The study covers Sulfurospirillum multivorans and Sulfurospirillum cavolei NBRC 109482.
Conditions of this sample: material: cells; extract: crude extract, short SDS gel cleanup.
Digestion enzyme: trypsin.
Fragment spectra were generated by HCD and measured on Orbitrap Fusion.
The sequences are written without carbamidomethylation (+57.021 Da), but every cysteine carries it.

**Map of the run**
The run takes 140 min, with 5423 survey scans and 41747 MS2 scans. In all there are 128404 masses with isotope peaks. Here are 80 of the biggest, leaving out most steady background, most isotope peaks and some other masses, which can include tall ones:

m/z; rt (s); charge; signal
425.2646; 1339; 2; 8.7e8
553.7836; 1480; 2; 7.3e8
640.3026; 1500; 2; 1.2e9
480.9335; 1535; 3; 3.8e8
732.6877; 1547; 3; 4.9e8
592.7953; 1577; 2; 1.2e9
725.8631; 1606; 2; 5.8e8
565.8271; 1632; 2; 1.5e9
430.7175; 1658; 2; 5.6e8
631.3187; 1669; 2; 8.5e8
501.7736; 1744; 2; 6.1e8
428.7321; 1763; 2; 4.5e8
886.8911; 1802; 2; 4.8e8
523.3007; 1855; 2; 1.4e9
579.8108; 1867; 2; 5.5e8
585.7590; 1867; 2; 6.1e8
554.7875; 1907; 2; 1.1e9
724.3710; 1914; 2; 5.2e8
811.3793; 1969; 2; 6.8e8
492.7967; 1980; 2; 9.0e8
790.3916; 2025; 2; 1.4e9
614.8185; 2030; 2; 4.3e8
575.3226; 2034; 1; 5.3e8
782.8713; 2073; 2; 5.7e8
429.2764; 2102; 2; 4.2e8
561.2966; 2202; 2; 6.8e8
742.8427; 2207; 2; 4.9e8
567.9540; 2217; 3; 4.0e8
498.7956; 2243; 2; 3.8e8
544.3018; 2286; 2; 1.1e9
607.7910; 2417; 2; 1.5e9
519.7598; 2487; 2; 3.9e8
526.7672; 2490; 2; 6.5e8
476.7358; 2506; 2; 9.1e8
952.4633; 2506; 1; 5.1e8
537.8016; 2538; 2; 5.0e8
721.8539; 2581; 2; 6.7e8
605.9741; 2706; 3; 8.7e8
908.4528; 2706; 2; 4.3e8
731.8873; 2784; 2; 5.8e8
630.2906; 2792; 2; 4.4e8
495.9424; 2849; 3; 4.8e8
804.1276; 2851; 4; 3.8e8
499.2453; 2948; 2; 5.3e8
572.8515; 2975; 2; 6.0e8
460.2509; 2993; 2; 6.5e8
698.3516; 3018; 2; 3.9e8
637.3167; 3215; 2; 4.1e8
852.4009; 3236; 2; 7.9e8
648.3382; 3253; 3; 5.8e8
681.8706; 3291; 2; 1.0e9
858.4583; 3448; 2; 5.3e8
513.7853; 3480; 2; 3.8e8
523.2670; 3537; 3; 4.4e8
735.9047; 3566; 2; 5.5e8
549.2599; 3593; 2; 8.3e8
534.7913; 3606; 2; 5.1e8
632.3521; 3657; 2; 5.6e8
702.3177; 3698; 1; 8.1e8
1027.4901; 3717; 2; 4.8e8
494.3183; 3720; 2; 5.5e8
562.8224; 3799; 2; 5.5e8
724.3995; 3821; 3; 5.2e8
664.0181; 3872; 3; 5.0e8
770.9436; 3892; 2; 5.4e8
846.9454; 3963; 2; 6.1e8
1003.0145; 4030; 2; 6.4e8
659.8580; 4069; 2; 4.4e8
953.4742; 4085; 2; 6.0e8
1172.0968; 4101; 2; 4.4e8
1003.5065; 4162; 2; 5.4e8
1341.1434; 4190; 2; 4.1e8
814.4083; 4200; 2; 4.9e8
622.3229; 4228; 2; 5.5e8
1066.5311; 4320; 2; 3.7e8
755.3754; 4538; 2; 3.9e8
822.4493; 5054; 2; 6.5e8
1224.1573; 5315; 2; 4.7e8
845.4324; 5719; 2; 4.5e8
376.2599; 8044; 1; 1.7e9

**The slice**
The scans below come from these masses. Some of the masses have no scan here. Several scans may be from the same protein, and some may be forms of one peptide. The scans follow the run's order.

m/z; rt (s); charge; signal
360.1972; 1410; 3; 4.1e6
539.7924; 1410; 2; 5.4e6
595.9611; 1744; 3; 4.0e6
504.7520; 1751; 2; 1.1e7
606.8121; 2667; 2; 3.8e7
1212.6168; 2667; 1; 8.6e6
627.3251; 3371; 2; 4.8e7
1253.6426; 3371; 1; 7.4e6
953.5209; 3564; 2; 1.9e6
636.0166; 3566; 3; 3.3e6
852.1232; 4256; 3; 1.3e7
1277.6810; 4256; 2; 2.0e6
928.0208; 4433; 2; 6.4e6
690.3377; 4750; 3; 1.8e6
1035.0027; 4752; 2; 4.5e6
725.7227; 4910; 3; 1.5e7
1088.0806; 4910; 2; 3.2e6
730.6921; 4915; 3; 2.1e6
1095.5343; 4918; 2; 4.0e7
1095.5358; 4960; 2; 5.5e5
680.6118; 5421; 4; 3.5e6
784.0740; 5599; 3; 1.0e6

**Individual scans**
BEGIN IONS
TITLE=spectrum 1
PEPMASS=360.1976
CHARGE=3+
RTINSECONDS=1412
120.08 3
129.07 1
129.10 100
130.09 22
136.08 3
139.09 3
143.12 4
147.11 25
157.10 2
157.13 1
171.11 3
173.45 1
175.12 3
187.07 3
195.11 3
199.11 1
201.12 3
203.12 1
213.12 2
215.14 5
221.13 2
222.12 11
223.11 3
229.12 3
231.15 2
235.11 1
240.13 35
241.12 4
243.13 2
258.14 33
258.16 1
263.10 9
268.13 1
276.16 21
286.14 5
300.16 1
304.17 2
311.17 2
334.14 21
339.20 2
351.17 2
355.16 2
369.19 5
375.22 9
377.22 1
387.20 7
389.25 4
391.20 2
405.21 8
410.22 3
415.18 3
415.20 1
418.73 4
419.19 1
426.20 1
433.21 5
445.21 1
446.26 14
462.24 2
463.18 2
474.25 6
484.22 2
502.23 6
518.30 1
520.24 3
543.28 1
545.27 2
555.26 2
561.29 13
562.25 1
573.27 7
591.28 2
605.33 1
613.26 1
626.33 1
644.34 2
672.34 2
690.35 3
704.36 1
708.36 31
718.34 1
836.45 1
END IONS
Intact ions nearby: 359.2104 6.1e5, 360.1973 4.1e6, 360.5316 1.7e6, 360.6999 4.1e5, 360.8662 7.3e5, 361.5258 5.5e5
What each peak is: Imm-F at 120.08; y1-H2O at 129.10; y1-NH3 at 130.09; y1 at 147.11; a2 at 215.14; b2 at 243.13; y2-H2O at 258.14; y2 at 276.16; DAV internal at 286.14; AVE internal at 300.16; FDA internal at 334.14; y3 at 375.22; EKF-H2O internal at 387.20; KFD internal at 391.20; EKF internal at 405.21; y7-NH3++ at 410.22; DAVE internal at 415.18; y7++ at 418.73; FDAV internal at 433.21; y4 at 446.26; KFDA internal at 462.24; y8-H2O++ at 474.25; b4 at 518.30; EKFD internal at 520.24; y5-H2O at 543.28; y5 at 561.29; y6-H2O at 690.35; b6 at 704.36; y6 at 708.36; y7 at 836.45
Candidates:
1. IEKFDAVEK (prob. 0.99)
Source protein: Pyruvate kinase (pyk, A0AA86ALD1)

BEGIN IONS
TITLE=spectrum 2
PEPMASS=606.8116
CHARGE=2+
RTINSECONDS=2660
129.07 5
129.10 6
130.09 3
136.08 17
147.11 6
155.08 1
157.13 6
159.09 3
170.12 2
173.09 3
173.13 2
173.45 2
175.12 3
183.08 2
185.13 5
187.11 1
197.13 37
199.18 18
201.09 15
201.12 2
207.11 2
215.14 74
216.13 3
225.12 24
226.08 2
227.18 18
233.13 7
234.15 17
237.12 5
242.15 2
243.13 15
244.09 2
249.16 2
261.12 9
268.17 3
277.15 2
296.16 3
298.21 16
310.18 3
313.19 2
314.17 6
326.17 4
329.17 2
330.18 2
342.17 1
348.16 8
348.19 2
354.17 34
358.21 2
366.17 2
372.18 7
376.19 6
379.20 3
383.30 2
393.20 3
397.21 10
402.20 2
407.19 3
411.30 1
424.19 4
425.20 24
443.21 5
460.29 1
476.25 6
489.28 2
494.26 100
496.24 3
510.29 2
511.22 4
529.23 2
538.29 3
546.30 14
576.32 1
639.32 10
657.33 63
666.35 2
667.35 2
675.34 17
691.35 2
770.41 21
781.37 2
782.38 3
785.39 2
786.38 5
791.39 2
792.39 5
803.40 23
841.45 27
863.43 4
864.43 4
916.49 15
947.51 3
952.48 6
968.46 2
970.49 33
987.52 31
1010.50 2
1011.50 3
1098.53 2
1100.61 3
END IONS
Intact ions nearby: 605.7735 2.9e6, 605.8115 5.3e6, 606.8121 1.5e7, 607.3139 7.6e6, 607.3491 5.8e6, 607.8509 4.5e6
What each peak is: y1-H2O at 129.10; y1-NH3 at 130.09; Imm-Y at 136.08; y1 at 147.11; AI-CO internal at 157.13; EA-CO internal at 173.09; EA-H2O internal at 183.08; AI internal at 185.13; EA internal at 201.09; a2 at 215.14; y2-H2O at 216.13; b2-H2O at 225.12; YP-CO internal at 233.13; y2 at 234.15; b2 at 243.13; IY-CO internal at 249.16; YP internal at 261.12; IY internal at 277.15; IEA-H2O internal at 296.16; IEA internal at 314.17; y5++ at 329.17; PYS internal at 348.16; AIY internal at 348.19; b3-H2O at 354.17; b3 at 372.18; y3-H2O at 379.20; y3 at 397.21; YPY internal at 424.19; b4-H2O at 425.20; b4 at 443.21; y4-H2O at 476.25; y4 at 494.26; YPYS internal at 511.22; b5-H2O at 538.29; y5-H2O at 639.32; y5 at 657.33; y6 at 770.41; y7 at 841.45; y8-H2O at 952.48; y8 at 970.49
Candidates:
1. EIEAIYPYSK (prob. 0.99)
Source protein: Pyruvate kinase (pyk, A0AA86ALD1)
Further peaks fit a co-eluting peptide: LLALQEGISNR (2+), giving y1 at 175.12; b2 at 227.18; b3 at 298.21; y3 at 376.19; b4 at 411.30; y4 at 489.28; y5 at 546.30; y6 at 675.34; y7 at 803.40; y8 at 916.49; y9 at 987.52; y10 at 1100.61

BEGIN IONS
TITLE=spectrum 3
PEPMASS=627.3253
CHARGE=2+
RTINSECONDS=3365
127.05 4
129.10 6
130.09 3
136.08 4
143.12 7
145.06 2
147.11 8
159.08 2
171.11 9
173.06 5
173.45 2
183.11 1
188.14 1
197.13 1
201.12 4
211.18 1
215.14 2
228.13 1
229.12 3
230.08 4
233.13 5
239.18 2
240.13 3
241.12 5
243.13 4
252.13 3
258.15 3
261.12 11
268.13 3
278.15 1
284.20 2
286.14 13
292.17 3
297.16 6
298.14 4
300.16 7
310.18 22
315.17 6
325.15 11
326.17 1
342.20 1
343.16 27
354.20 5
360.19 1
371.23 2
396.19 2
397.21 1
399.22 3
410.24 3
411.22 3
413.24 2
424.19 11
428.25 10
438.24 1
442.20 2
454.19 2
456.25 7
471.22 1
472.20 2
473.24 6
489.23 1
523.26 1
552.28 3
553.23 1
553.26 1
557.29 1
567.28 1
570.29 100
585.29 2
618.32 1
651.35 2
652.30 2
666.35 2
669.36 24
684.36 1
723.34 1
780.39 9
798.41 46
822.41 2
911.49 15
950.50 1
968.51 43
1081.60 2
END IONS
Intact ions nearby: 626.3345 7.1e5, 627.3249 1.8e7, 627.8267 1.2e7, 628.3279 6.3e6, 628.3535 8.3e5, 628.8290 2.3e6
What each peak is: y1-H2O at 129.10; y1-NH3 at 130.09; Imm-Y at 136.08; LG-CO internal at 143.12; a2 at 145.06; y1 at 147.11; LG internal at 171.11; b2 at 173.06; VP internal at 197.13; DL-CO internal at 201.12; IE-CO internal at 215.14; DL internal at 229.12; PY-CO internal at 233.13; IE internal at 243.13; a3 at 258.15; PY internal at 261.12; b3-H2O at 268.13; LGI internal at 284.20; b3 at 286.14; y2-H2O at 292.17; GIE internal at 300.16; y2 at 310.18; a4 at 315.17; b4-H2O at 325.15; EVP internal at 326.17; IEV internal at 342.20; b4 at 343.16; VPY internal at 360.19; DLGI internal at 399.22; LGIE internal at 413.24; PYY internal at 424.19; a5 at 428.25; b5-H2O at 438.24; b5 at 456.25; y3 at 473.24; EVPY internal at 489.23; VPYY internal at 523.26; y4-H2O at 552.28; y4-NH3 at 553.26; a6 at 557.29; b6-H2O at 567.28; y4 at 570.29; b6 at 585.29; prec-H2O++ at 618.32; b7-H2O at 666.35; y5 at 669.36; b7 at 684.36; y6-H2O at 780.39; y6 at 798.41; y7 at 911.49; y8-H2O at 950.50; y8 at 968.51; y9 at 1081.60
Candidates:
1. GDLGIEVPYYK (prob. 0.99)
Source protein: Pyruvate kinase (pyk, A0AA86ALD1)

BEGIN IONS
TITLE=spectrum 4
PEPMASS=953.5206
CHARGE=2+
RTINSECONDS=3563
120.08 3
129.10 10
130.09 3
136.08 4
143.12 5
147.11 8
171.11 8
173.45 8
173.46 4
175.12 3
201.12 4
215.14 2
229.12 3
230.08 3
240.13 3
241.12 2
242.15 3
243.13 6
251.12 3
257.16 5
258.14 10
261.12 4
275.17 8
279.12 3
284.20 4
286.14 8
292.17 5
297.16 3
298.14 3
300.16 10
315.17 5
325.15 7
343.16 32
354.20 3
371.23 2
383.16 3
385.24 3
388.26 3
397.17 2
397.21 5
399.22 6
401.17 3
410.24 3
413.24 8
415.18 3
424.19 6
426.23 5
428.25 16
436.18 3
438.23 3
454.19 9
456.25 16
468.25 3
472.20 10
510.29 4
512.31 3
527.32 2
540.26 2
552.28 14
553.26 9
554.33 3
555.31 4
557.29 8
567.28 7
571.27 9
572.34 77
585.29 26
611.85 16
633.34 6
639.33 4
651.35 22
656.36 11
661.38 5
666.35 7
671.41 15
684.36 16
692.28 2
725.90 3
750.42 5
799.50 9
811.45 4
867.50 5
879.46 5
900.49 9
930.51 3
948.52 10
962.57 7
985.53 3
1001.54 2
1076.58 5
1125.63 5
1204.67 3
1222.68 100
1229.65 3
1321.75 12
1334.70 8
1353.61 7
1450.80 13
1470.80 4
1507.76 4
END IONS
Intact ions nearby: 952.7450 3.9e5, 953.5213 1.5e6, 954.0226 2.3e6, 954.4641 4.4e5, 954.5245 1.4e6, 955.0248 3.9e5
Against scan 3, the neutral mass is about 652.39 Da heavier. Recurring here: scan 3's b3, b4, b5, b6, b7 and y1. Moved by the same mass: scan 3's y2 to 962.57 (y8 here), y3 to 1125.63 (y9 here), y4 to 1222.68 (y10 here), y5 to 1321.75 (y11 here), y6 to 1450.80 (y12 here).
What each peak is: y1-H2O at 129.10; y1-NH3 at 130.09; Imm-Y at 136.08; LG-CO internal at 143.12; y1 at 147.11; LG internal at 171.11; SI internal at 201.12; IE-CO internal at 215.14; DL internal at 229.12; IQ internal at 242.15; IE internal at 243.13; y2-H2O at 257.16; a3 at 258.14; PY internal at 261.12; y2 at 275.17; LGI internal at 284.20; b3 at 286.14; YK internal at 292.17; GIE internal at 300.16; a4 at 315.17; b4-H2O at 325.15; b4 at 343.16; y3-NH3 at 371.23; y3 at 388.26; DLGI internal at 399.22; LGIE internal at 413.24; PYY internal at 424.19; PSIQ internal at 426.23; a5 at 428.25; b5-H2O at 438.23; b5 at 456.25; PYYK internal at 552.28; y5-H2O at 554.33; y5-NH3 at 555.31; a6 at 557.29; b6-H2O at 567.28; y5 at 572.34; b6 at 585.29; y10++ at 611.85; PYYKV internal at 651.35; a7 at 656.36; y11++ at 661.38; b7-H2O at 666.35; y6 at 671.41; b7 at 684.36; y12++ at 725.90; y7 at 799.50; y15++ at 867.50; y8 at 962.57; y9 at 1125.63; y10-H2O at 1204.67; y10 at 1222.68; y11 at 1321.75; b12 at 1334.70; y12 at 1450.80
Candidates:
1. GDLGIEVPYYKVPSIQK (prob. 0.99)
Source protein: Pyruvate kinase (pyk, A0AA86ALD1)

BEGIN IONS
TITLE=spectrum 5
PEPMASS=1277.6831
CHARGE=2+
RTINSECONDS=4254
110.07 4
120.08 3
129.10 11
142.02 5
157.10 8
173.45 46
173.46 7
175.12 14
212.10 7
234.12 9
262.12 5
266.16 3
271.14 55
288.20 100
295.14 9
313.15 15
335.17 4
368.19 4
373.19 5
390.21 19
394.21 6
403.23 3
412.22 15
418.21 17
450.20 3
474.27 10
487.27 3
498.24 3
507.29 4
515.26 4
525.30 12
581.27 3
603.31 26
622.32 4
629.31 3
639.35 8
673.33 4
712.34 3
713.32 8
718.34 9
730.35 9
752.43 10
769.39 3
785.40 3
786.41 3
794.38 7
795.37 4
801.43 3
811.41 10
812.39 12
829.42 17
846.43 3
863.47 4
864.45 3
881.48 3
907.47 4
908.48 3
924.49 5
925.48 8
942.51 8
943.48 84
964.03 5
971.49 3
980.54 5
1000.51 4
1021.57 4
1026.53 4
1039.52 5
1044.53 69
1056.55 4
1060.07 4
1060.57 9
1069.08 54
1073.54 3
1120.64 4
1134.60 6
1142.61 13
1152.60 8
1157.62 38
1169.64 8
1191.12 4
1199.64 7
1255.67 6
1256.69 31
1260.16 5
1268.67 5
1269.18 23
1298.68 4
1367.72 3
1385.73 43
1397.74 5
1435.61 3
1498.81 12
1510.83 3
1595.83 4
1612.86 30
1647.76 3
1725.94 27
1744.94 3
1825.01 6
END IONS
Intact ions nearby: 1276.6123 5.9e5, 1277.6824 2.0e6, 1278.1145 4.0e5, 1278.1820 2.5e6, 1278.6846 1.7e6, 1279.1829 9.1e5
What each peak is: Imm-F at 120.08; a2 at 129.10; b2 at 157.10; y1 at 175.12; PN internal at 212.10; NF-CO internal at 234.12; NF internal at 262.12; b3 at 271.14; y2 at 288.20; PNT-H2O internal at 295.14; PNT internal at 313.15; a4 at 390.21; y3 at 403.23; PNTV internal at 412.22; b4 at 418.21; y4 at 474.27; a5 at 487.27; b5-NH3 at 498.24; b5 at 515.26; PNTVI internal at 525.30; y5 at 603.31; b6 at 629.31; PNTVIN internal at 639.35; b7-H2O at 712.34; b7-NH3 at 713.32; y6 at 718.34; b7 at 730.35; a8 at 801.43; b8-H2O at 811.41; b8-NH3 at 812.39; b8 at 829.42; y7 at 846.43; y15++ at 863.47; b9-H2O at 924.49; b9-NH3 at 925.48; b9 at 942.51; y8 at 943.48; y9-H2O at 1026.53; b10-NH3 at 1039.52; y9 at 1044.53; b10 at 1056.55; y19-H2O++ at 1060.07; y19-NH3++ at 1060.57; y19++ at 1069.08; y20++ at 1142.61; b11-NH3 at 1152.60; y10 at 1157.62; b11 at 1169.64; y21-NH3++ at 1191.12; y21++ at 1199.64; y11 at 1256.69; prec-H2O++ at 1268.67; prec-NH3++ at 1269.18; b12 at 1298.68; y12-H2O at 1367.72; y12 at 1385.73; b13 at 1397.74; y13 at 1498.81; b14 at 1510.83; y14-NH3 at 1595.83; y14 at 1612.86; y15 at 1725.94; y16 at 1825.01
Candidates:
1. GVNFPNTVINIEVITPKDEADLR (prob. 0.99)
Source protein: Pyruvate kinase (pyk, A0AA86ALD1)

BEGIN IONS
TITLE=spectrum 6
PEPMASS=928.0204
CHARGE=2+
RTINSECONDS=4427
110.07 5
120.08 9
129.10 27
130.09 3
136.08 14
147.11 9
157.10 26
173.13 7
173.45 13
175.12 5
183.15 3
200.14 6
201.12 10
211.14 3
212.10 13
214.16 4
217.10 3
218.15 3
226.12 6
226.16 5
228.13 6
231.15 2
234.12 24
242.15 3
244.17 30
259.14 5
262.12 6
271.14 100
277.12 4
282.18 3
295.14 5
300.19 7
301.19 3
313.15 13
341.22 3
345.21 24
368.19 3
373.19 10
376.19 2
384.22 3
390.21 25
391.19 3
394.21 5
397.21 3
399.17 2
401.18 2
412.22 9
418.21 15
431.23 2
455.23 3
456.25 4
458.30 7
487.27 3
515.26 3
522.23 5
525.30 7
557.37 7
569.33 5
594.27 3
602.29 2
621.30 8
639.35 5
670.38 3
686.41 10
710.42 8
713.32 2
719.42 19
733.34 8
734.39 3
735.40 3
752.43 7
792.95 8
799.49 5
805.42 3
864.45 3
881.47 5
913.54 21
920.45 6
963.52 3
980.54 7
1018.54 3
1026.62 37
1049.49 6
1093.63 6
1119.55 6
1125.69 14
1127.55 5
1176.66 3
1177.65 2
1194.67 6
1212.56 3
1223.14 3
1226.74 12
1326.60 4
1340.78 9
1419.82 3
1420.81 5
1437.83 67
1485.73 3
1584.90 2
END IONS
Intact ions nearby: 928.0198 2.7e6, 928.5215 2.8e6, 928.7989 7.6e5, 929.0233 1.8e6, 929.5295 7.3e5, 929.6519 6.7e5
Against scan 5, this peptide measures about 699.33 Da lighter. Recurring here: scan 5's b2, b3, b4 and b5. Shifted by that mass: that scan's y7 to 147.11 (y1 here), y8 to 244.17 (y2 here), y9 to 345.21 (y3 here), y10 to 458.30 (y4 here), y11 to 557.37 (y5 here).
What each peak is: Imm-F at 120.08; a2 at 129.10; y1-NH3 at 130.09; y1 at 147.11; b2 at 157.10; TV-CO internal at 173.13; IN-CO internal at 200.14; TV internal at 201.12; PN internal at 212.10; y2-H2O at 226.16; IN internal at 228.13; NF-CO internal at 234.12; y2 at 244.17; NF internal at 262.12; b3 at 271.14; PNT-H2O internal at 295.14; PNT internal at 313.15; INI internal at 341.22; y3 at 345.21; a4 at 390.21; b4-NH3 at 401.18; PNTV internal at 412.22; b4 at 418.21; NIEV internal at 456.25; y4 at 458.30; a5 at 487.27; b5 at 515.26; PNTVI internal at 525.30; y5 at 557.37; PNTVIN internal at 639.35; y6 at 686.41; y13-H2O++ at 710.42; b7-NH3 at 713.32; y13++ at 719.42; y14++ at 792.95; y7 at 799.49; y8 at 913.54; y9 at 1026.62; y10 at 1125.69; y11 at 1226.74; y12 at 1340.78; y13-H2O at 1419.82; y13-NH3 at 1420.81; y13 at 1437.83; y14 at 1584.90
Candidates:
1. GVNFPNTVINIEVITPK (prob. 0.99)
Source protein: Pyruvate kinase (pyk, A0AA86ALD1)

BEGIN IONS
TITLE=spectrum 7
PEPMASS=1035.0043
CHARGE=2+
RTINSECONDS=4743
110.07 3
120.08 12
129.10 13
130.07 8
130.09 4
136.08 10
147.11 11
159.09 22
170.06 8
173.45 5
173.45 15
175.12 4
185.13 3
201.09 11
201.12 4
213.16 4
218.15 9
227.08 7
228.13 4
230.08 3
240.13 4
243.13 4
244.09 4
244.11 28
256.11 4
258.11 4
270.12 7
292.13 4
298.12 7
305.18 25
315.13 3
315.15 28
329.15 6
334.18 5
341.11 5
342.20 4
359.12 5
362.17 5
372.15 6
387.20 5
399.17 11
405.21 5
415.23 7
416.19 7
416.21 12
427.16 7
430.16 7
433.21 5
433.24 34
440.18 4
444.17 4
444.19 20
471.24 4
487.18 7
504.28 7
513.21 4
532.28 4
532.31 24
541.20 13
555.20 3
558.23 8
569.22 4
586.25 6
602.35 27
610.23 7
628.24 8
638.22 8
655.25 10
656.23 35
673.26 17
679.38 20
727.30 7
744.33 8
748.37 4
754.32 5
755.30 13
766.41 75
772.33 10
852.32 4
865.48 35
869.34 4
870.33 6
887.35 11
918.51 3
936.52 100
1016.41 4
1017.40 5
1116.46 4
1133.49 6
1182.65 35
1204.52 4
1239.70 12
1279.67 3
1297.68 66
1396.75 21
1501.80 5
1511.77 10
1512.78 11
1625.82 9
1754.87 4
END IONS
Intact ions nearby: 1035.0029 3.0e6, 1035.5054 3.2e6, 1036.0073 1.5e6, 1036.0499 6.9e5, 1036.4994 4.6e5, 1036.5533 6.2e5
What each peak is: Imm-F at 120.08; y1-H2O at 129.10; y1-NH3 at 130.09; y1 at 147.11; Imm-W at 159.09; AE internal at 201.09; y2-NH3 at 201.12; y2 at 218.15; VQ internal at 228.13; ND internal at 230.08; EN internal at 244.09; b2 at 244.11; GAE internal at 258.11; y3 at 305.18; AEN internal at 315.13; b3 at 315.15; NDV internal at 329.15; VSF internal at 334.18; END-H2O internal at 341.11; END internal at 359.12; VDF internal at 362.17; GAEN internal at 372.15; AVSF internal at 405.21; y4-H2O at 415.23; a4 at 416.19; y4-NH3 at 416.21; AEND internal at 430.16; DFVA internal at 433.21; y4 at 433.24; NDVD internal at 444.17; b4 at 444.19; y5 at 532.31; b5-NH3 at 541.20; b5 at 558.23; b6-H2O at 655.25; b6-NH3 at 656.23; b6 at 673.26; y6 at 679.38; a7 at 744.33; b7-H2O at 754.32; b7-NH3 at 755.30; y7 at 766.41; b7 at 772.33; y8 at 865.48; b8-H2O at 869.34; b8-NH3 at 870.33; b8 at 887.35; y9-H2O at 918.51; y9 at 936.52; b9-H2O at 1016.41; b9-NH3 at 1017.40; b10-NH3 at 1116.46; b10 at 1133.49; y11 at 1182.65; b11 at 1204.52; y12-H2O at 1279.67; y12 at 1297.68; y13 at 1396.75; y14 at 1511.77; y14 isotope at 1512.78; y15 at 1625.82; y16 at 1754.87
Candidates:
1. WGAENDVDFVAVSFVQSAK (prob. 0.99)
Source protein: Pyruvate kinase (pyk, A0AA86ALD1)

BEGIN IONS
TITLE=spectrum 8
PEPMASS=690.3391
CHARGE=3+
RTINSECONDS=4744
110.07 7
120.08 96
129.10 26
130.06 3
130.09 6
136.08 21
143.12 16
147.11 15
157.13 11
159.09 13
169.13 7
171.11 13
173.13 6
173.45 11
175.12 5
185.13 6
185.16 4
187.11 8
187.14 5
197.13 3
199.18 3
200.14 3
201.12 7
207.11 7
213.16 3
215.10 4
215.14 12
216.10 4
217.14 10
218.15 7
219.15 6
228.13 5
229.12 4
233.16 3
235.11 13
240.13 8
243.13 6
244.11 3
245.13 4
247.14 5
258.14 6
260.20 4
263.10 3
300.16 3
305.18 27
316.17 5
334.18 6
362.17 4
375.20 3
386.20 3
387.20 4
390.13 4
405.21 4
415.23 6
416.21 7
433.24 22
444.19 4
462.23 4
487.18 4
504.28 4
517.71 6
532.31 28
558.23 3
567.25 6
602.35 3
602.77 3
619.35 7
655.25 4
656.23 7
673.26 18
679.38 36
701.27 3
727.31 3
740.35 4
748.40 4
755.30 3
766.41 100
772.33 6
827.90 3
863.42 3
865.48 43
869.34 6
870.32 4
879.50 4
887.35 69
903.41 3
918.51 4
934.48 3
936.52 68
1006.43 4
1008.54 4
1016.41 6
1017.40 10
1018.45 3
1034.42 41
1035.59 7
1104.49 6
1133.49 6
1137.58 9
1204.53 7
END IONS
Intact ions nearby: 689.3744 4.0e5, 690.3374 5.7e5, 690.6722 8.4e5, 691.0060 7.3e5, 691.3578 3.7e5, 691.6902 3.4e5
The same neutral mass as scan 7, in a different charge state and at about the same time. Recurring here: scan 7's y2, y3, y4, y5, y6, y7, y8 and y9.
What each peak is: Imm-F at 120.08; y1-H2O at 129.10; y1-NH3 at 130.09; VA-CO internal at 143.12; y1 at 147.11; Imm-W at 159.09; VA internal at 171.11; VS internal at 187.11; y2-H2O at 200.14; y2-NH3 at 201.12; SF-CO internal at 207.11; DV internal at 215.10; QS internal at 216.10; y2 at 218.15; FV-CO internal at 219.15; VQ internal at 228.13; SF internal at 235.11; b2 at 244.11; FV internal at 247.14; y5-NH3++ at 258.14; DF internal at 263.10; y3 at 305.18; VSF-H2O internal at 316.17; VSF internal at 334.18; VDF internal at 362.17; FVQ internal at 375.20; VQSA internal at 386.20; AVSF internal at 405.21; y4-H2O at 415.23; y4-NH3 at 416.21; y4 at 433.24; b4 at 444.19; SFVQ internal at 462.23; y5 at 532.31; b5 at 558.23; b6-H2O at 655.25; b6-NH3 at 656.23; b6 at 673.26; y6 at 679.38; y7-H2O at 748.40; b7-NH3 at 755.30; y7 at 766.41; b7 at 772.33; y8 at 865.48; b8-H2O at 869.34; b8-NH3 at 870.32; b8 at 887.35; y9-H2O at 918.51; y9 at 936.52; a9 at 1006.43; b9-H2O at 1016.41; b9-NH3 at 1017.40; b9 at 1034.42; y10 at 1035.59; b10 at 1133.49; b11 at 1204.53
Candidates:
1. WGAENDVDFVAVSFVQSAK (prob. 0.99)
Source protein: Pyruvate kinase (pyk, A0AA86ALD1)

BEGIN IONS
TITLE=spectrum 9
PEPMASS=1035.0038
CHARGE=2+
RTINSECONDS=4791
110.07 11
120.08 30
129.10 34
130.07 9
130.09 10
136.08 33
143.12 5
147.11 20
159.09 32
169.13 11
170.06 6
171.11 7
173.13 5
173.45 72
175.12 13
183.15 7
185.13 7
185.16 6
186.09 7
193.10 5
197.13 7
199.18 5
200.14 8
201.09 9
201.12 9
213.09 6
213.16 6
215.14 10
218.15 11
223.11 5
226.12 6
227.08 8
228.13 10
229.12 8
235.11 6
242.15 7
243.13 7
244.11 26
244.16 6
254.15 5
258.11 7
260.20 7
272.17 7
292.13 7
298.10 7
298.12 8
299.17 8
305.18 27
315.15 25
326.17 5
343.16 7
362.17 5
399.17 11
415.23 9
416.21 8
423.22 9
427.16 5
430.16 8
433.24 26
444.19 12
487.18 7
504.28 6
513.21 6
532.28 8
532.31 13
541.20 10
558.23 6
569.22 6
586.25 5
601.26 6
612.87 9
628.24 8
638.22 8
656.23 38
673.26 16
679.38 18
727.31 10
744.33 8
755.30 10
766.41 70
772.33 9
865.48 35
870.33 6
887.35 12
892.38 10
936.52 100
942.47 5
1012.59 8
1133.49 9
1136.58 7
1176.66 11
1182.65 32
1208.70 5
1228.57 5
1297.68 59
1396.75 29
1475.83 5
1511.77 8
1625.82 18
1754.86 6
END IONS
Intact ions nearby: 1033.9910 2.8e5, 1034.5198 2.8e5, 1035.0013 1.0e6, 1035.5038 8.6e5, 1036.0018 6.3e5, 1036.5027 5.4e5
The same precursor as scan 7. Shared peaks include scan 7's y8, y9, y11, y12, y13, y14, y15 and y16.
What each peak is: Imm-F at 120.08; y1-H2O at 129.10; y1-NH3 at 130.09; VA-CO internal at 143.12; y1 at 147.11; Imm-W at 159.09; VA internal at 171.11; y2-H2O at 200.14; AE internal at 201.09; y2-NH3 at 201.12; y2 at 218.15; VQ internal at 228.13; SF internal at 235.11; b2 at 244.11; GAE internal at 258.11; y3 at 305.18; b3 at 315.15; VDF internal at 362.17; y4-H2O at 415.23; y4-NH3 at 416.21; AEND internal at 430.16; y4 at 433.24; b4 at 444.19; y5 at 532.31; b5-NH3 at 541.20; b5 at 558.23; b6-NH3 at 656.23; b6 at 673.26; y6 at 679.38; a7 at 744.33; b7-NH3 at 755.30; y7 at 766.41; b7 at 772.33; y8 at 865.48; b8-NH3 at 870.33; b8 at 887.35; y9 at 936.52; b10 at 1133.49; y11 at 1182.65; y12 at 1297.68; y13 at 1396.75; y14 at 1511.77; y15 at 1625.82; y16 at 1754.86
Candidates:
1. WGAENDVDFVAVSFVQSAK (prob. 0.99)
Source protein: Pyruvate kinase (pyk, A0AA86ALD1)

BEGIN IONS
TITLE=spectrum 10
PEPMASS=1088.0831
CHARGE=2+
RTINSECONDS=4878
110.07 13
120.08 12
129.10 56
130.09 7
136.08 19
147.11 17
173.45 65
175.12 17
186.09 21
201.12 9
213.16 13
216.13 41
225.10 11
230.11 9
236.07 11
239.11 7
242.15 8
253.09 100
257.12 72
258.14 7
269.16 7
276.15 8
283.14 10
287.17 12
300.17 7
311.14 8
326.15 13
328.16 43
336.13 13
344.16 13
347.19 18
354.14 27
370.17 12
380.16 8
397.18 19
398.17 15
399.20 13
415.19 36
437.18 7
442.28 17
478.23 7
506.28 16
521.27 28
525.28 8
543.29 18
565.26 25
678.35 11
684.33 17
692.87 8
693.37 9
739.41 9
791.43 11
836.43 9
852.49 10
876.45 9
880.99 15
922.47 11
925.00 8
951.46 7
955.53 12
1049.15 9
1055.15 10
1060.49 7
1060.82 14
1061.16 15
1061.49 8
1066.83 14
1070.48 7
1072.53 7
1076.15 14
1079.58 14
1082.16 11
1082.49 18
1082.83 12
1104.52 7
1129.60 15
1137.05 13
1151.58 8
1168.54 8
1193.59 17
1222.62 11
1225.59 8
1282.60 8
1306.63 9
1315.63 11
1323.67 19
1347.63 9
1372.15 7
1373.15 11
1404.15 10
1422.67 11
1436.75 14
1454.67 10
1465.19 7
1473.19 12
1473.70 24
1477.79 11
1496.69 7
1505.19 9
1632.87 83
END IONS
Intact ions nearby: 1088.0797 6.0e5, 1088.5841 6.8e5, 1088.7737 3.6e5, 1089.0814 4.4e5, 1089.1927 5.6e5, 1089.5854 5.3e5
What each peak is: y1-H2O at 129.10; y1-NH3 at 130.09; y1 at 147.11; b2 at 186.09; AAS internal at 230.11; b3-H2O at 239.11; b3 at 257.12; y2-H2O at 258.14; ASK-H2O internal at 269.16; y2 at 276.15; ASK internal at 287.17; a4 at 300.17; b4-NH3 at 311.14; b4 at 328.16; NAAS internal at 344.16; y3 at 347.19; b5-H2O at 397.18; b5-NH3 at 398.17; b5 at 415.19; y4 at 478.23; b6-H2O at 525.28; b6 at 543.29; y5 at 565.26; y6 at 678.35; b14++ at 692.87; b14++ isotope at 693.37; b8 at 739.41; y7 at 791.43; b9 at 852.49; y16++ at 880.99; y8 at 922.47; y10 at 1151.58; y11 at 1222.62; y12-NH3 at 1306.63; y12 at 1323.67; y13 at 1436.75; y15 at 1632.87
Candidates:
1. ANAASKPVITATQMLLSMAEK (prob. 0.98)
Source protein: Pyruvate kinase (pyk, A0AA86ALD1)

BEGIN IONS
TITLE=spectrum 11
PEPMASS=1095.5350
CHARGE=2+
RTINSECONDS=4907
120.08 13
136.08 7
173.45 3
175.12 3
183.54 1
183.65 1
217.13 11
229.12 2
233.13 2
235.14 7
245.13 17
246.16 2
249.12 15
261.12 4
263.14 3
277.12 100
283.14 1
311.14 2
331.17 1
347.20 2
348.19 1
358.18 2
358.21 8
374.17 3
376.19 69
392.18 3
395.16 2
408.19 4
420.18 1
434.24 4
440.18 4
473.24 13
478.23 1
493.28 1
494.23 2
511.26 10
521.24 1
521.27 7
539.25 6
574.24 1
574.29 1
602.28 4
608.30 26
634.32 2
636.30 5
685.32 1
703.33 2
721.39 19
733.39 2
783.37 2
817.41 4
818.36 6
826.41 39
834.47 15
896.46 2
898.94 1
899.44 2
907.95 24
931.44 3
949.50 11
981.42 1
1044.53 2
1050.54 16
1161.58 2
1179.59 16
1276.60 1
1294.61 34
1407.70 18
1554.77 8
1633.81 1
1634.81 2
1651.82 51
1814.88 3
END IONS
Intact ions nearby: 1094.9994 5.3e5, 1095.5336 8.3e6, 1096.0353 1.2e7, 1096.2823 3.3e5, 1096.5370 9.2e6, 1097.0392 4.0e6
What each peak is: Imm-F at 120.08; Imm-Y at 136.08; y1 at 175.12; PF-CO internal at 217.13; EV internal at 229.12; YP-CO internal at 233.13; VY-CO internal at 235.14; PF internal at 245.13; y2 at 246.16; a2 at 249.12; YP internal at 261.12; VY internal at 263.14; b2 at 277.12; y3 at 347.20; a3 at 348.19; b3-H2O at 358.18; PFL internal at 358.21; EVY-H2O internal at 374.17; b3 at 376.19; EVY internal at 392.18; YPF internal at 408.19; y4 at 434.24; PFLD internal at 473.24; a4 at 511.26; b4-H2O at 521.24; y5 at 521.27; b4 at 539.25; PFLDE internal at 602.28; y6 at 608.30; b5 at 636.30; PFLDET internal at 703.33; y7 at 721.39; b6 at 783.37; y15-H2O++ at 817.41; y15++ at 826.41; y8 at 834.47; b7 at 896.46; y16-H2O++ at 898.94; y16-H2O++ isotope at 899.44; y16++ at 907.95; y9 at 949.50; y10 at 1050.54; y11-H2O at 1161.58; y11 at 1179.59; y12-H2O at 1276.60; y12 at 1294.61; y13 at 1407.70; y14 at 1554.77; y15-H2O at 1633.81; y15-H2O isotope at 1634.81; y15 at 1651.82; y16 at 1814.88
Candidates:
1. FEVYPFLDETDIISSSTAR (prob. 0.99)
Source protein: Pyruvate kinase (pyk, A0AA86ALD1)

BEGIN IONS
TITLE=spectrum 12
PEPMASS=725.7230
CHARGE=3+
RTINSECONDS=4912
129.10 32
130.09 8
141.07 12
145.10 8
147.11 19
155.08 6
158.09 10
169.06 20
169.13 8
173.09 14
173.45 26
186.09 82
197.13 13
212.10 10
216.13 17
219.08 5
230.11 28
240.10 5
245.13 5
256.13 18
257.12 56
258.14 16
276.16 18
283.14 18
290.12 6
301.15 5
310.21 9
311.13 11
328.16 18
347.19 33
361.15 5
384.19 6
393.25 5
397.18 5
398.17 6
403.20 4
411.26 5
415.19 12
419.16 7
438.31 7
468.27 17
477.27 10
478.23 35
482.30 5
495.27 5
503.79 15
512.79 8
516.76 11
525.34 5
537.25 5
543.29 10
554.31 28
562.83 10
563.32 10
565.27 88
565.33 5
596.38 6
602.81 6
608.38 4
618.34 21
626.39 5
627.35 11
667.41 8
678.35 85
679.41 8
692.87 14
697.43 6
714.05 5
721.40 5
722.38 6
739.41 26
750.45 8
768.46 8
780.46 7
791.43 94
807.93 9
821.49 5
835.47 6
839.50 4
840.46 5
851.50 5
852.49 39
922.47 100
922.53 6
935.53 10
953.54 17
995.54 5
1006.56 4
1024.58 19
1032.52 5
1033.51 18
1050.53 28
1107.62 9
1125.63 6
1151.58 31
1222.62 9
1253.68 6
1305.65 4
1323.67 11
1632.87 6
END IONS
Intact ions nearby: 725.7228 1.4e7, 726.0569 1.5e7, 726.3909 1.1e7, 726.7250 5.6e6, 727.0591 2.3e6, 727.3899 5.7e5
Same neutral mass as scan 10, in a different charge state. Shared peaks include scan 10's y5, y6, y7, y8, y10, y11, y12 and y15.
What each peak is: y1-H2O at 129.10; y1-NH3 at 130.09; TA-CO internal at 145.10; y1 at 147.11; TA-H2O internal at 155.08; a2 at 158.09; b2-NH3 at 169.06; PV-CO internal at 169.13; TA internal at 173.09; b2 at 186.09; PV internal at 197.13; TQ-H2O internal at 212.10; SK internal at 216.13; SM internal at 219.08; TQ internal at 230.11; b3-NH3 at 240.10; ML internal at 245.13; b3 at 257.12; y2-H2O at 258.14; y2 at 276.16; y5++ at 283.14; SMA internal at 290.12; ATQ internal at 301.15; PVI internal at 310.21; b4-NH3 at 311.13; b4 at 328.16; y3 at 347.19; TQM internal at 361.15; b5-H2O at 397.18; b5-NH3 at 398.17; LSMA internal at 403.20; PVIT internal at 411.26; b5 at 415.19; SMAE internal at 419.16; KPVI internal at 438.31; b10-H2O++ at 468.27; b10++ at 477.27; y4 at 478.23; PVITA internal at 482.30; b11-H2O++ at 503.79; b11++ at 512.79; y9-H2O++ at 516.76; b6 at 543.29; b12-H2O++ at 554.31; b12++ at 563.32; y5 at 565.27; y11-H2O++ at 602.81; b13-H2O++ at 618.34; b13++ at 627.35; y6 at 678.35; b14++ at 692.87; b8-H2O at 721.40; b8-NH3 at 722.38; b8 at 739.41; y7 at 791.43; y15-H2O++ at 807.93; b9-NH3 at 835.47; b17-H2O++ at 840.46; b9 at 852.49; y8 at 922.47; b10-H2O at 935.53; b10 at 953.54; y19++ at 995.54; b11-H2O at 1006.56; b11 at 1024.58; y9-H2O at 1032.52; y9-NH3 at 1033.51; y9 at 1050.53; b12-H2O at 1107.62; b12 at 1125.63; y10 at 1151.58; y11 at 1222.62; b13 at 1253.68; y12-H2O at 1305.65; y12 at 1323.67; y15 at 1632.87
Candidates:
1. ANAASKPVITATQMLLSMAEK (prob. 0.99)
Source protein: Pyruvate kinase (pyk, A0AA86ALD1)

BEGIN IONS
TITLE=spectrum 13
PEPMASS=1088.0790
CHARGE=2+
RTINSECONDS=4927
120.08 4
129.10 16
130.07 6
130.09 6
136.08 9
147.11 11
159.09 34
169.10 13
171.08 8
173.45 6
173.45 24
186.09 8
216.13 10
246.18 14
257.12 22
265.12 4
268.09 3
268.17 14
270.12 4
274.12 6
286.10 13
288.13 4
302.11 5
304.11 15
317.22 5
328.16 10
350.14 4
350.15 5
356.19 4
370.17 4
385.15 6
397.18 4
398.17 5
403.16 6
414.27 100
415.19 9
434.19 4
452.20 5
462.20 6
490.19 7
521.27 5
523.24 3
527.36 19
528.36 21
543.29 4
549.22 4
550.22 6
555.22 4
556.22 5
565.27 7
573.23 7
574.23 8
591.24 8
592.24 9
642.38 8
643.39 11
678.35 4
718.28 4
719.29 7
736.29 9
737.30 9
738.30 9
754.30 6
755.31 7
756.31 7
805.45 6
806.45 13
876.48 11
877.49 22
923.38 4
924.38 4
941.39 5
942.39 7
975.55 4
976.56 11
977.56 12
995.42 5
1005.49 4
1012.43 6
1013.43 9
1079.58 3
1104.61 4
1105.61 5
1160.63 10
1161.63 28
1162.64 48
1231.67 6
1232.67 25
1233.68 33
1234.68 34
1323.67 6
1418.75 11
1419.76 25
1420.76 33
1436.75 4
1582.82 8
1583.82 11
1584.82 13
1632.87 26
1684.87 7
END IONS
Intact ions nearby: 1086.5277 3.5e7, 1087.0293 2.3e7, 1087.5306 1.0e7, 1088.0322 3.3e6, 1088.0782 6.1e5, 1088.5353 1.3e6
The same neutral mass as scan 12, at another charge and at about the same time. Shared peaks include that scan's b4, b5, b6, y1, y5, y6, y12 and y15.
What each peak is: y1-H2O at 129.10; y1-NH3 at 130.09; y1 at 147.11; b2 at 186.09; b3 at 257.12; b4 at 328.16; b5-H2O at 397.18; b5-NH3 at 398.17; b5 at 415.19; b6 at 543.29; y5 at 565.27; y6 at 678.35; y12 at 1323.67; y13 at 1436.75; y15 at 1632.87
Candidates:
1. ANAASKPVITATQMLLSMAEK (prob. 0.90)
Source protein: Pyruvate kinase (pyk, A0AA86ALD1)

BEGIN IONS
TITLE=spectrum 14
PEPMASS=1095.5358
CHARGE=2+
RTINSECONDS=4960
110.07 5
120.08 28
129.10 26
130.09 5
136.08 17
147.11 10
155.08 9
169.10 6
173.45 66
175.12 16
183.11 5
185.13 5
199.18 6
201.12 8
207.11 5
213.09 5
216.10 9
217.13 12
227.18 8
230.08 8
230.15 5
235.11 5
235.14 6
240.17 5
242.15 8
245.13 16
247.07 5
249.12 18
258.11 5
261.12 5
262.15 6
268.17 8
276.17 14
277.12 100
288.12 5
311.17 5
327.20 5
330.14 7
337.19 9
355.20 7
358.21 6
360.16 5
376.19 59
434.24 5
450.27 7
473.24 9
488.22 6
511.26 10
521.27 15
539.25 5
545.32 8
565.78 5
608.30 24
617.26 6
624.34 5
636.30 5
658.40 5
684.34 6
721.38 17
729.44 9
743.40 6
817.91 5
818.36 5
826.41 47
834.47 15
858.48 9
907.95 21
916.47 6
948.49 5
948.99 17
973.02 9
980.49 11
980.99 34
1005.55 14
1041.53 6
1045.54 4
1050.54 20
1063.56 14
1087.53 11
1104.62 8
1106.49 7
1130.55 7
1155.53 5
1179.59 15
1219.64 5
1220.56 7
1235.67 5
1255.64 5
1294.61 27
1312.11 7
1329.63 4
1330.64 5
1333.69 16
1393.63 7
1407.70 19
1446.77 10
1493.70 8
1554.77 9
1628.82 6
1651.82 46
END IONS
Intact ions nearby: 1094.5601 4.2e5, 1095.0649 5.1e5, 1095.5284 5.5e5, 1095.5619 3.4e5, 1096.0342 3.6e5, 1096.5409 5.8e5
The same precursor as scan 11. The peaks in common include scan 11's y10, y11, y12, y13, y14, y15, y15++ and y16++.
What each peak is: Imm-F at 120.08; Imm-Y at 136.08; y1 at 175.12; IS-H2O internal at 183.11; II-CO internal at 199.18; IS internal at 201.12; PF-CO internal at 217.13; II internal at 227.18; PF internal at 245.13; a2 at 249.12; YP internal at 261.12; b2 at 277.12; PFL internal at 358.21; b3 at 376.19; y4 at 434.24; PFLD internal at 473.24; a4 at 511.26; y5 at 521.27; b4 at 539.25; y6 at 608.30; b5 at 636.30; y7 at 721.38; y15++ at 826.41; y8 at 834.47; y16++ at 907.95; y10 at 1050.54; y11 at 1179.59; y12 at 1294.61; y13 at 1407.70; y14 at 1554.77; y15 at 1651.82
Candidates:
1. FEVYPFLDETDIISSSTAR (prob. 0.99)
Source protein: Pyruvate kinase (pyk, A0AA86ALD1)

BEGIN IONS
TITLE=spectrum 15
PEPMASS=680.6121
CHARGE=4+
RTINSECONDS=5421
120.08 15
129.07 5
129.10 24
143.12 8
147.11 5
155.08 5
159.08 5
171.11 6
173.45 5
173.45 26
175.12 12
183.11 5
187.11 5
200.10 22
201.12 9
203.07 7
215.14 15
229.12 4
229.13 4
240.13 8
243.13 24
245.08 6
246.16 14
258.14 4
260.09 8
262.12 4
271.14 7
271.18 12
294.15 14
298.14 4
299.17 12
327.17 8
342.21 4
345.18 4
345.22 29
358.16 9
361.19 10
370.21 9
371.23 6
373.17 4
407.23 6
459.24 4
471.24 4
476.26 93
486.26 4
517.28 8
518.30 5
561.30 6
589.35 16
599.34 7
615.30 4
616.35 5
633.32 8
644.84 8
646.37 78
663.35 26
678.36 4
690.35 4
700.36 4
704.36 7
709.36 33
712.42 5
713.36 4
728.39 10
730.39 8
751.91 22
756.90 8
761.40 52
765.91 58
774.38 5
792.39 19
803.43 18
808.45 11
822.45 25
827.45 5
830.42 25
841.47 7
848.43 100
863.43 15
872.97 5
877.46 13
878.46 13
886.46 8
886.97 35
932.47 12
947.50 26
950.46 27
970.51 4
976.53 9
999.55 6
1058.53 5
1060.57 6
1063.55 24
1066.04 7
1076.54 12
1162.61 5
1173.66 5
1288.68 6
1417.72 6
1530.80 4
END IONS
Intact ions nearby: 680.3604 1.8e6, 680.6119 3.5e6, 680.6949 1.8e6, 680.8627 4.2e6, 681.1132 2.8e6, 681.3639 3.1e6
Relative to scan 1, the neutral mass is about 1640.85 Da heavier. Recurring here: scan 1's b2, b4 and b6.
What each peak is: Imm-F at 120.08; AV-CO internal at 143.12; AV internal at 171.11; y1 at 175.12; VS internal at 187.11; VE-CO internal at 201.12; SD internal at 203.07; a2 at 215.14; VE internal at 229.12; y2-NH3 at 229.13; EK-H2O internal at 240.13; b2 at 243.13; DE internal at 245.08; y2 at 246.16; EK internal at 258.14; SDG internal at 260.09; y3 at 345.22; IDE internal at 358.16; b3 at 371.23; SDGI internal at 373.17; y4-NH3 at 459.24; IDEI internal at 471.24; y4 at 476.26; EKID internal at 486.26; b4 at 518.30; y5 at 589.35; b5 at 633.32; b11++ at 644.84; y6 at 646.37; b12-H2O++ at 700.36; b6 at 704.36; b12++ at 709.36; b13-H2O++ at 756.90; y7 at 761.40; b13++ at 765.91; b7 at 803.43; b14++ at 822.45; y8 at 848.43; b15-NH3++ at 878.46; b15++ at 886.97; b8 at 932.47; y9 at 947.50; y10-H2O at 1058.53; b9 at 1060.57; b19++ at 1066.04; y10 at 1076.54; b10 at 1173.66; b11 at 1288.68; b12 at 1417.72; b13 at 1530.80
Candidates:
1. IEKFDAVEKIDEILEVSDGIMVAR (prob. 0.99)
Source protein: Pyruvate kinase (pyk, A0AA86ALD1)
Further peaks fit a co-eluting peptide: AGAVAFVNFVLSAEGQAIM[Oxidation]K (3+), giving b2 at 129.07; y1 at 147.11; b3 at 200.10; y2 at 294.15; b4 at 299.17; b5 at 370.21; y3 at 407.23; b6 at 517.28; b7 at 616.35; y6 at 663.35; b8 at 730.39; y7 at 792.39; y8 at 863.43; b9 at 877.46; y9 at 950.46; b10 at 976.53; y10 at 1063.55; y11 at 1162.61

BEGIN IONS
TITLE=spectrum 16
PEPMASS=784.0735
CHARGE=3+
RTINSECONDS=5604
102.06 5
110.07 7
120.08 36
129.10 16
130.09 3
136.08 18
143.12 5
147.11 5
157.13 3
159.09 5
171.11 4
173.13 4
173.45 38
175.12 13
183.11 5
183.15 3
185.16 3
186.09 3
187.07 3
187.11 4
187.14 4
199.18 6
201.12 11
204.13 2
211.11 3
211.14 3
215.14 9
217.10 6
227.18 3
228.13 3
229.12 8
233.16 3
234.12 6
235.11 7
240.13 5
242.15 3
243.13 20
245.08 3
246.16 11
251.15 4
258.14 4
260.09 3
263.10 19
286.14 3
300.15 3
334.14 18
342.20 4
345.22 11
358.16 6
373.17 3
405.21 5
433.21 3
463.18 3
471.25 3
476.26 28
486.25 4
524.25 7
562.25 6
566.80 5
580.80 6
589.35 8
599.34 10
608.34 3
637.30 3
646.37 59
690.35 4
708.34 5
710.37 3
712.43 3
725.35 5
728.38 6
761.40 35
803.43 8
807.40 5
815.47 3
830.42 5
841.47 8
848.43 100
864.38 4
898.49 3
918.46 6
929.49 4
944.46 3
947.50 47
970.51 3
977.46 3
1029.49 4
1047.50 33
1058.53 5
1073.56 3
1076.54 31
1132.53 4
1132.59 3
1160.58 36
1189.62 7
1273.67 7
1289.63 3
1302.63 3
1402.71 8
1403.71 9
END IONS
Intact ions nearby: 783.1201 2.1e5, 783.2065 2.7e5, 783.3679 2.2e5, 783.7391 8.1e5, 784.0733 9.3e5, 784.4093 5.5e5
What each peak is: Imm-E at 102.06; Imm-F at 120.08; AV-CO internal at 143.12; AV internal at 171.11; y1 at 175.12; DA internal at 187.07; VS internal at 187.11; IL-CO internal at 199.18; VE-CO internal at 201.12; VE-H2O internal at 211.11; EI-CO internal at 215.14; IL internal at 227.18; VE internal at 229.12; a2 at 235.11; EK-H2O internal at 240.13; EI internal at 243.13; DE internal at 245.08; y2 at 246.16; EK internal at 258.14; SDG internal at 260.09; b2 at 263.10; DAV internal at 286.14; AVE internal at 300.15; b3 at 334.14; LEV internal at 342.20; y3 at 345.22; IDE internal at 358.16; SDGI internal at 373.17; a4 at 405.21; b4 at 433.21; IDEI internal at 471.25; y4 at 476.26; EKID internal at 486.25; b9++ at 524.25; b5 at 562.25; b10++ at 580.80; y5 at 589.35; y6 at 646.37; b6 at 690.35; y7 at 761.40; b7 at 803.43; y8-H2O at 830.42; y8 at 848.43; b8 at 918.46; y9-H2O at 929.49; y9 at 947.50; b9-H2O at 1029.49; b9 at 1047.50; y10-H2O at 1058.53; y10 at 1076.54; a10 at 1132.59; b10 at 1160.58; y11 at 1189.62; b11 at 1273.67; b12 at 1402.71; b12 isotope at 1403.71
Candidates:
1. FDAVEKIDEILEVSDGIMVAR picked at isotope +1 (prob. 0.99)
Source protein: Pyruvate kinase (pyk, A0AA86ALD1)

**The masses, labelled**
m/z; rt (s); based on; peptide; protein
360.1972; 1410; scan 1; IEKFDAVEK; pyk
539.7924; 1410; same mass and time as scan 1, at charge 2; IEKFDAVEK; pyk
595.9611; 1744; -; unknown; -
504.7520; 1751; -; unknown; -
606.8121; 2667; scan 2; EIEAIYPYSK; pyk
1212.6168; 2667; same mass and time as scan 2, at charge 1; EIEAIYPYSK; pyk
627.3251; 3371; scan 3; GDLGIEVPYYK; pyk
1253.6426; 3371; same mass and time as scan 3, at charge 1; GDLGIEVPYYK; pyk
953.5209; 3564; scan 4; GDLGIEVPYYKVPSIQK; pyk
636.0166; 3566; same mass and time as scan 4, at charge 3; GDLGIEVPYYKVPSIQK; pyk
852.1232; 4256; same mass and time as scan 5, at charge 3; GVNFPNTVINIEVITPKDEADLR; pyk
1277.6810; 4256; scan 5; GVNFPNTVINIEVITPKDEADLR; pyk
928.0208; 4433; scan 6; GVNFPNTVINIEVITPK; pyk
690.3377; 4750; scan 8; WGAENDVDFVAVSFVQSAK; pyk
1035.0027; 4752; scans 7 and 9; WGAENDVDFVAVSFVQSAK; pyk
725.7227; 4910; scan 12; ANAASKPVITATQMLLSMAEK; pyk
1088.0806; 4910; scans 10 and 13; ANAASKPVITATQMLLSMAEK; pyk
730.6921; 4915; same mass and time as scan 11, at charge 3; FEVYPFLDETDIISSSTAR; pyk
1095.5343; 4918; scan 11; FEVYPFLDETDIISSSTAR; pyk
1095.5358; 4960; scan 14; FEVYPFLDETDIISSSTAR; pyk
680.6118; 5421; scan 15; IEKFDAVEKIDEILEVSDGIMVAR; pyk
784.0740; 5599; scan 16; FDAVEKIDEILEVSDGIMVAR picked at isotope +1; pyk

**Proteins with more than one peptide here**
- Scans 1, 2, 3, 4, 5, 6, 7, 8, 9, 10, 11, 12, 13, 14, 15 and 16: 11 peptides of Pyruvate kinase (pyk, A0AA86ALD1). These scans cover residues 159-200, 222-262, 268-288 and 335-363 of its 481 residues.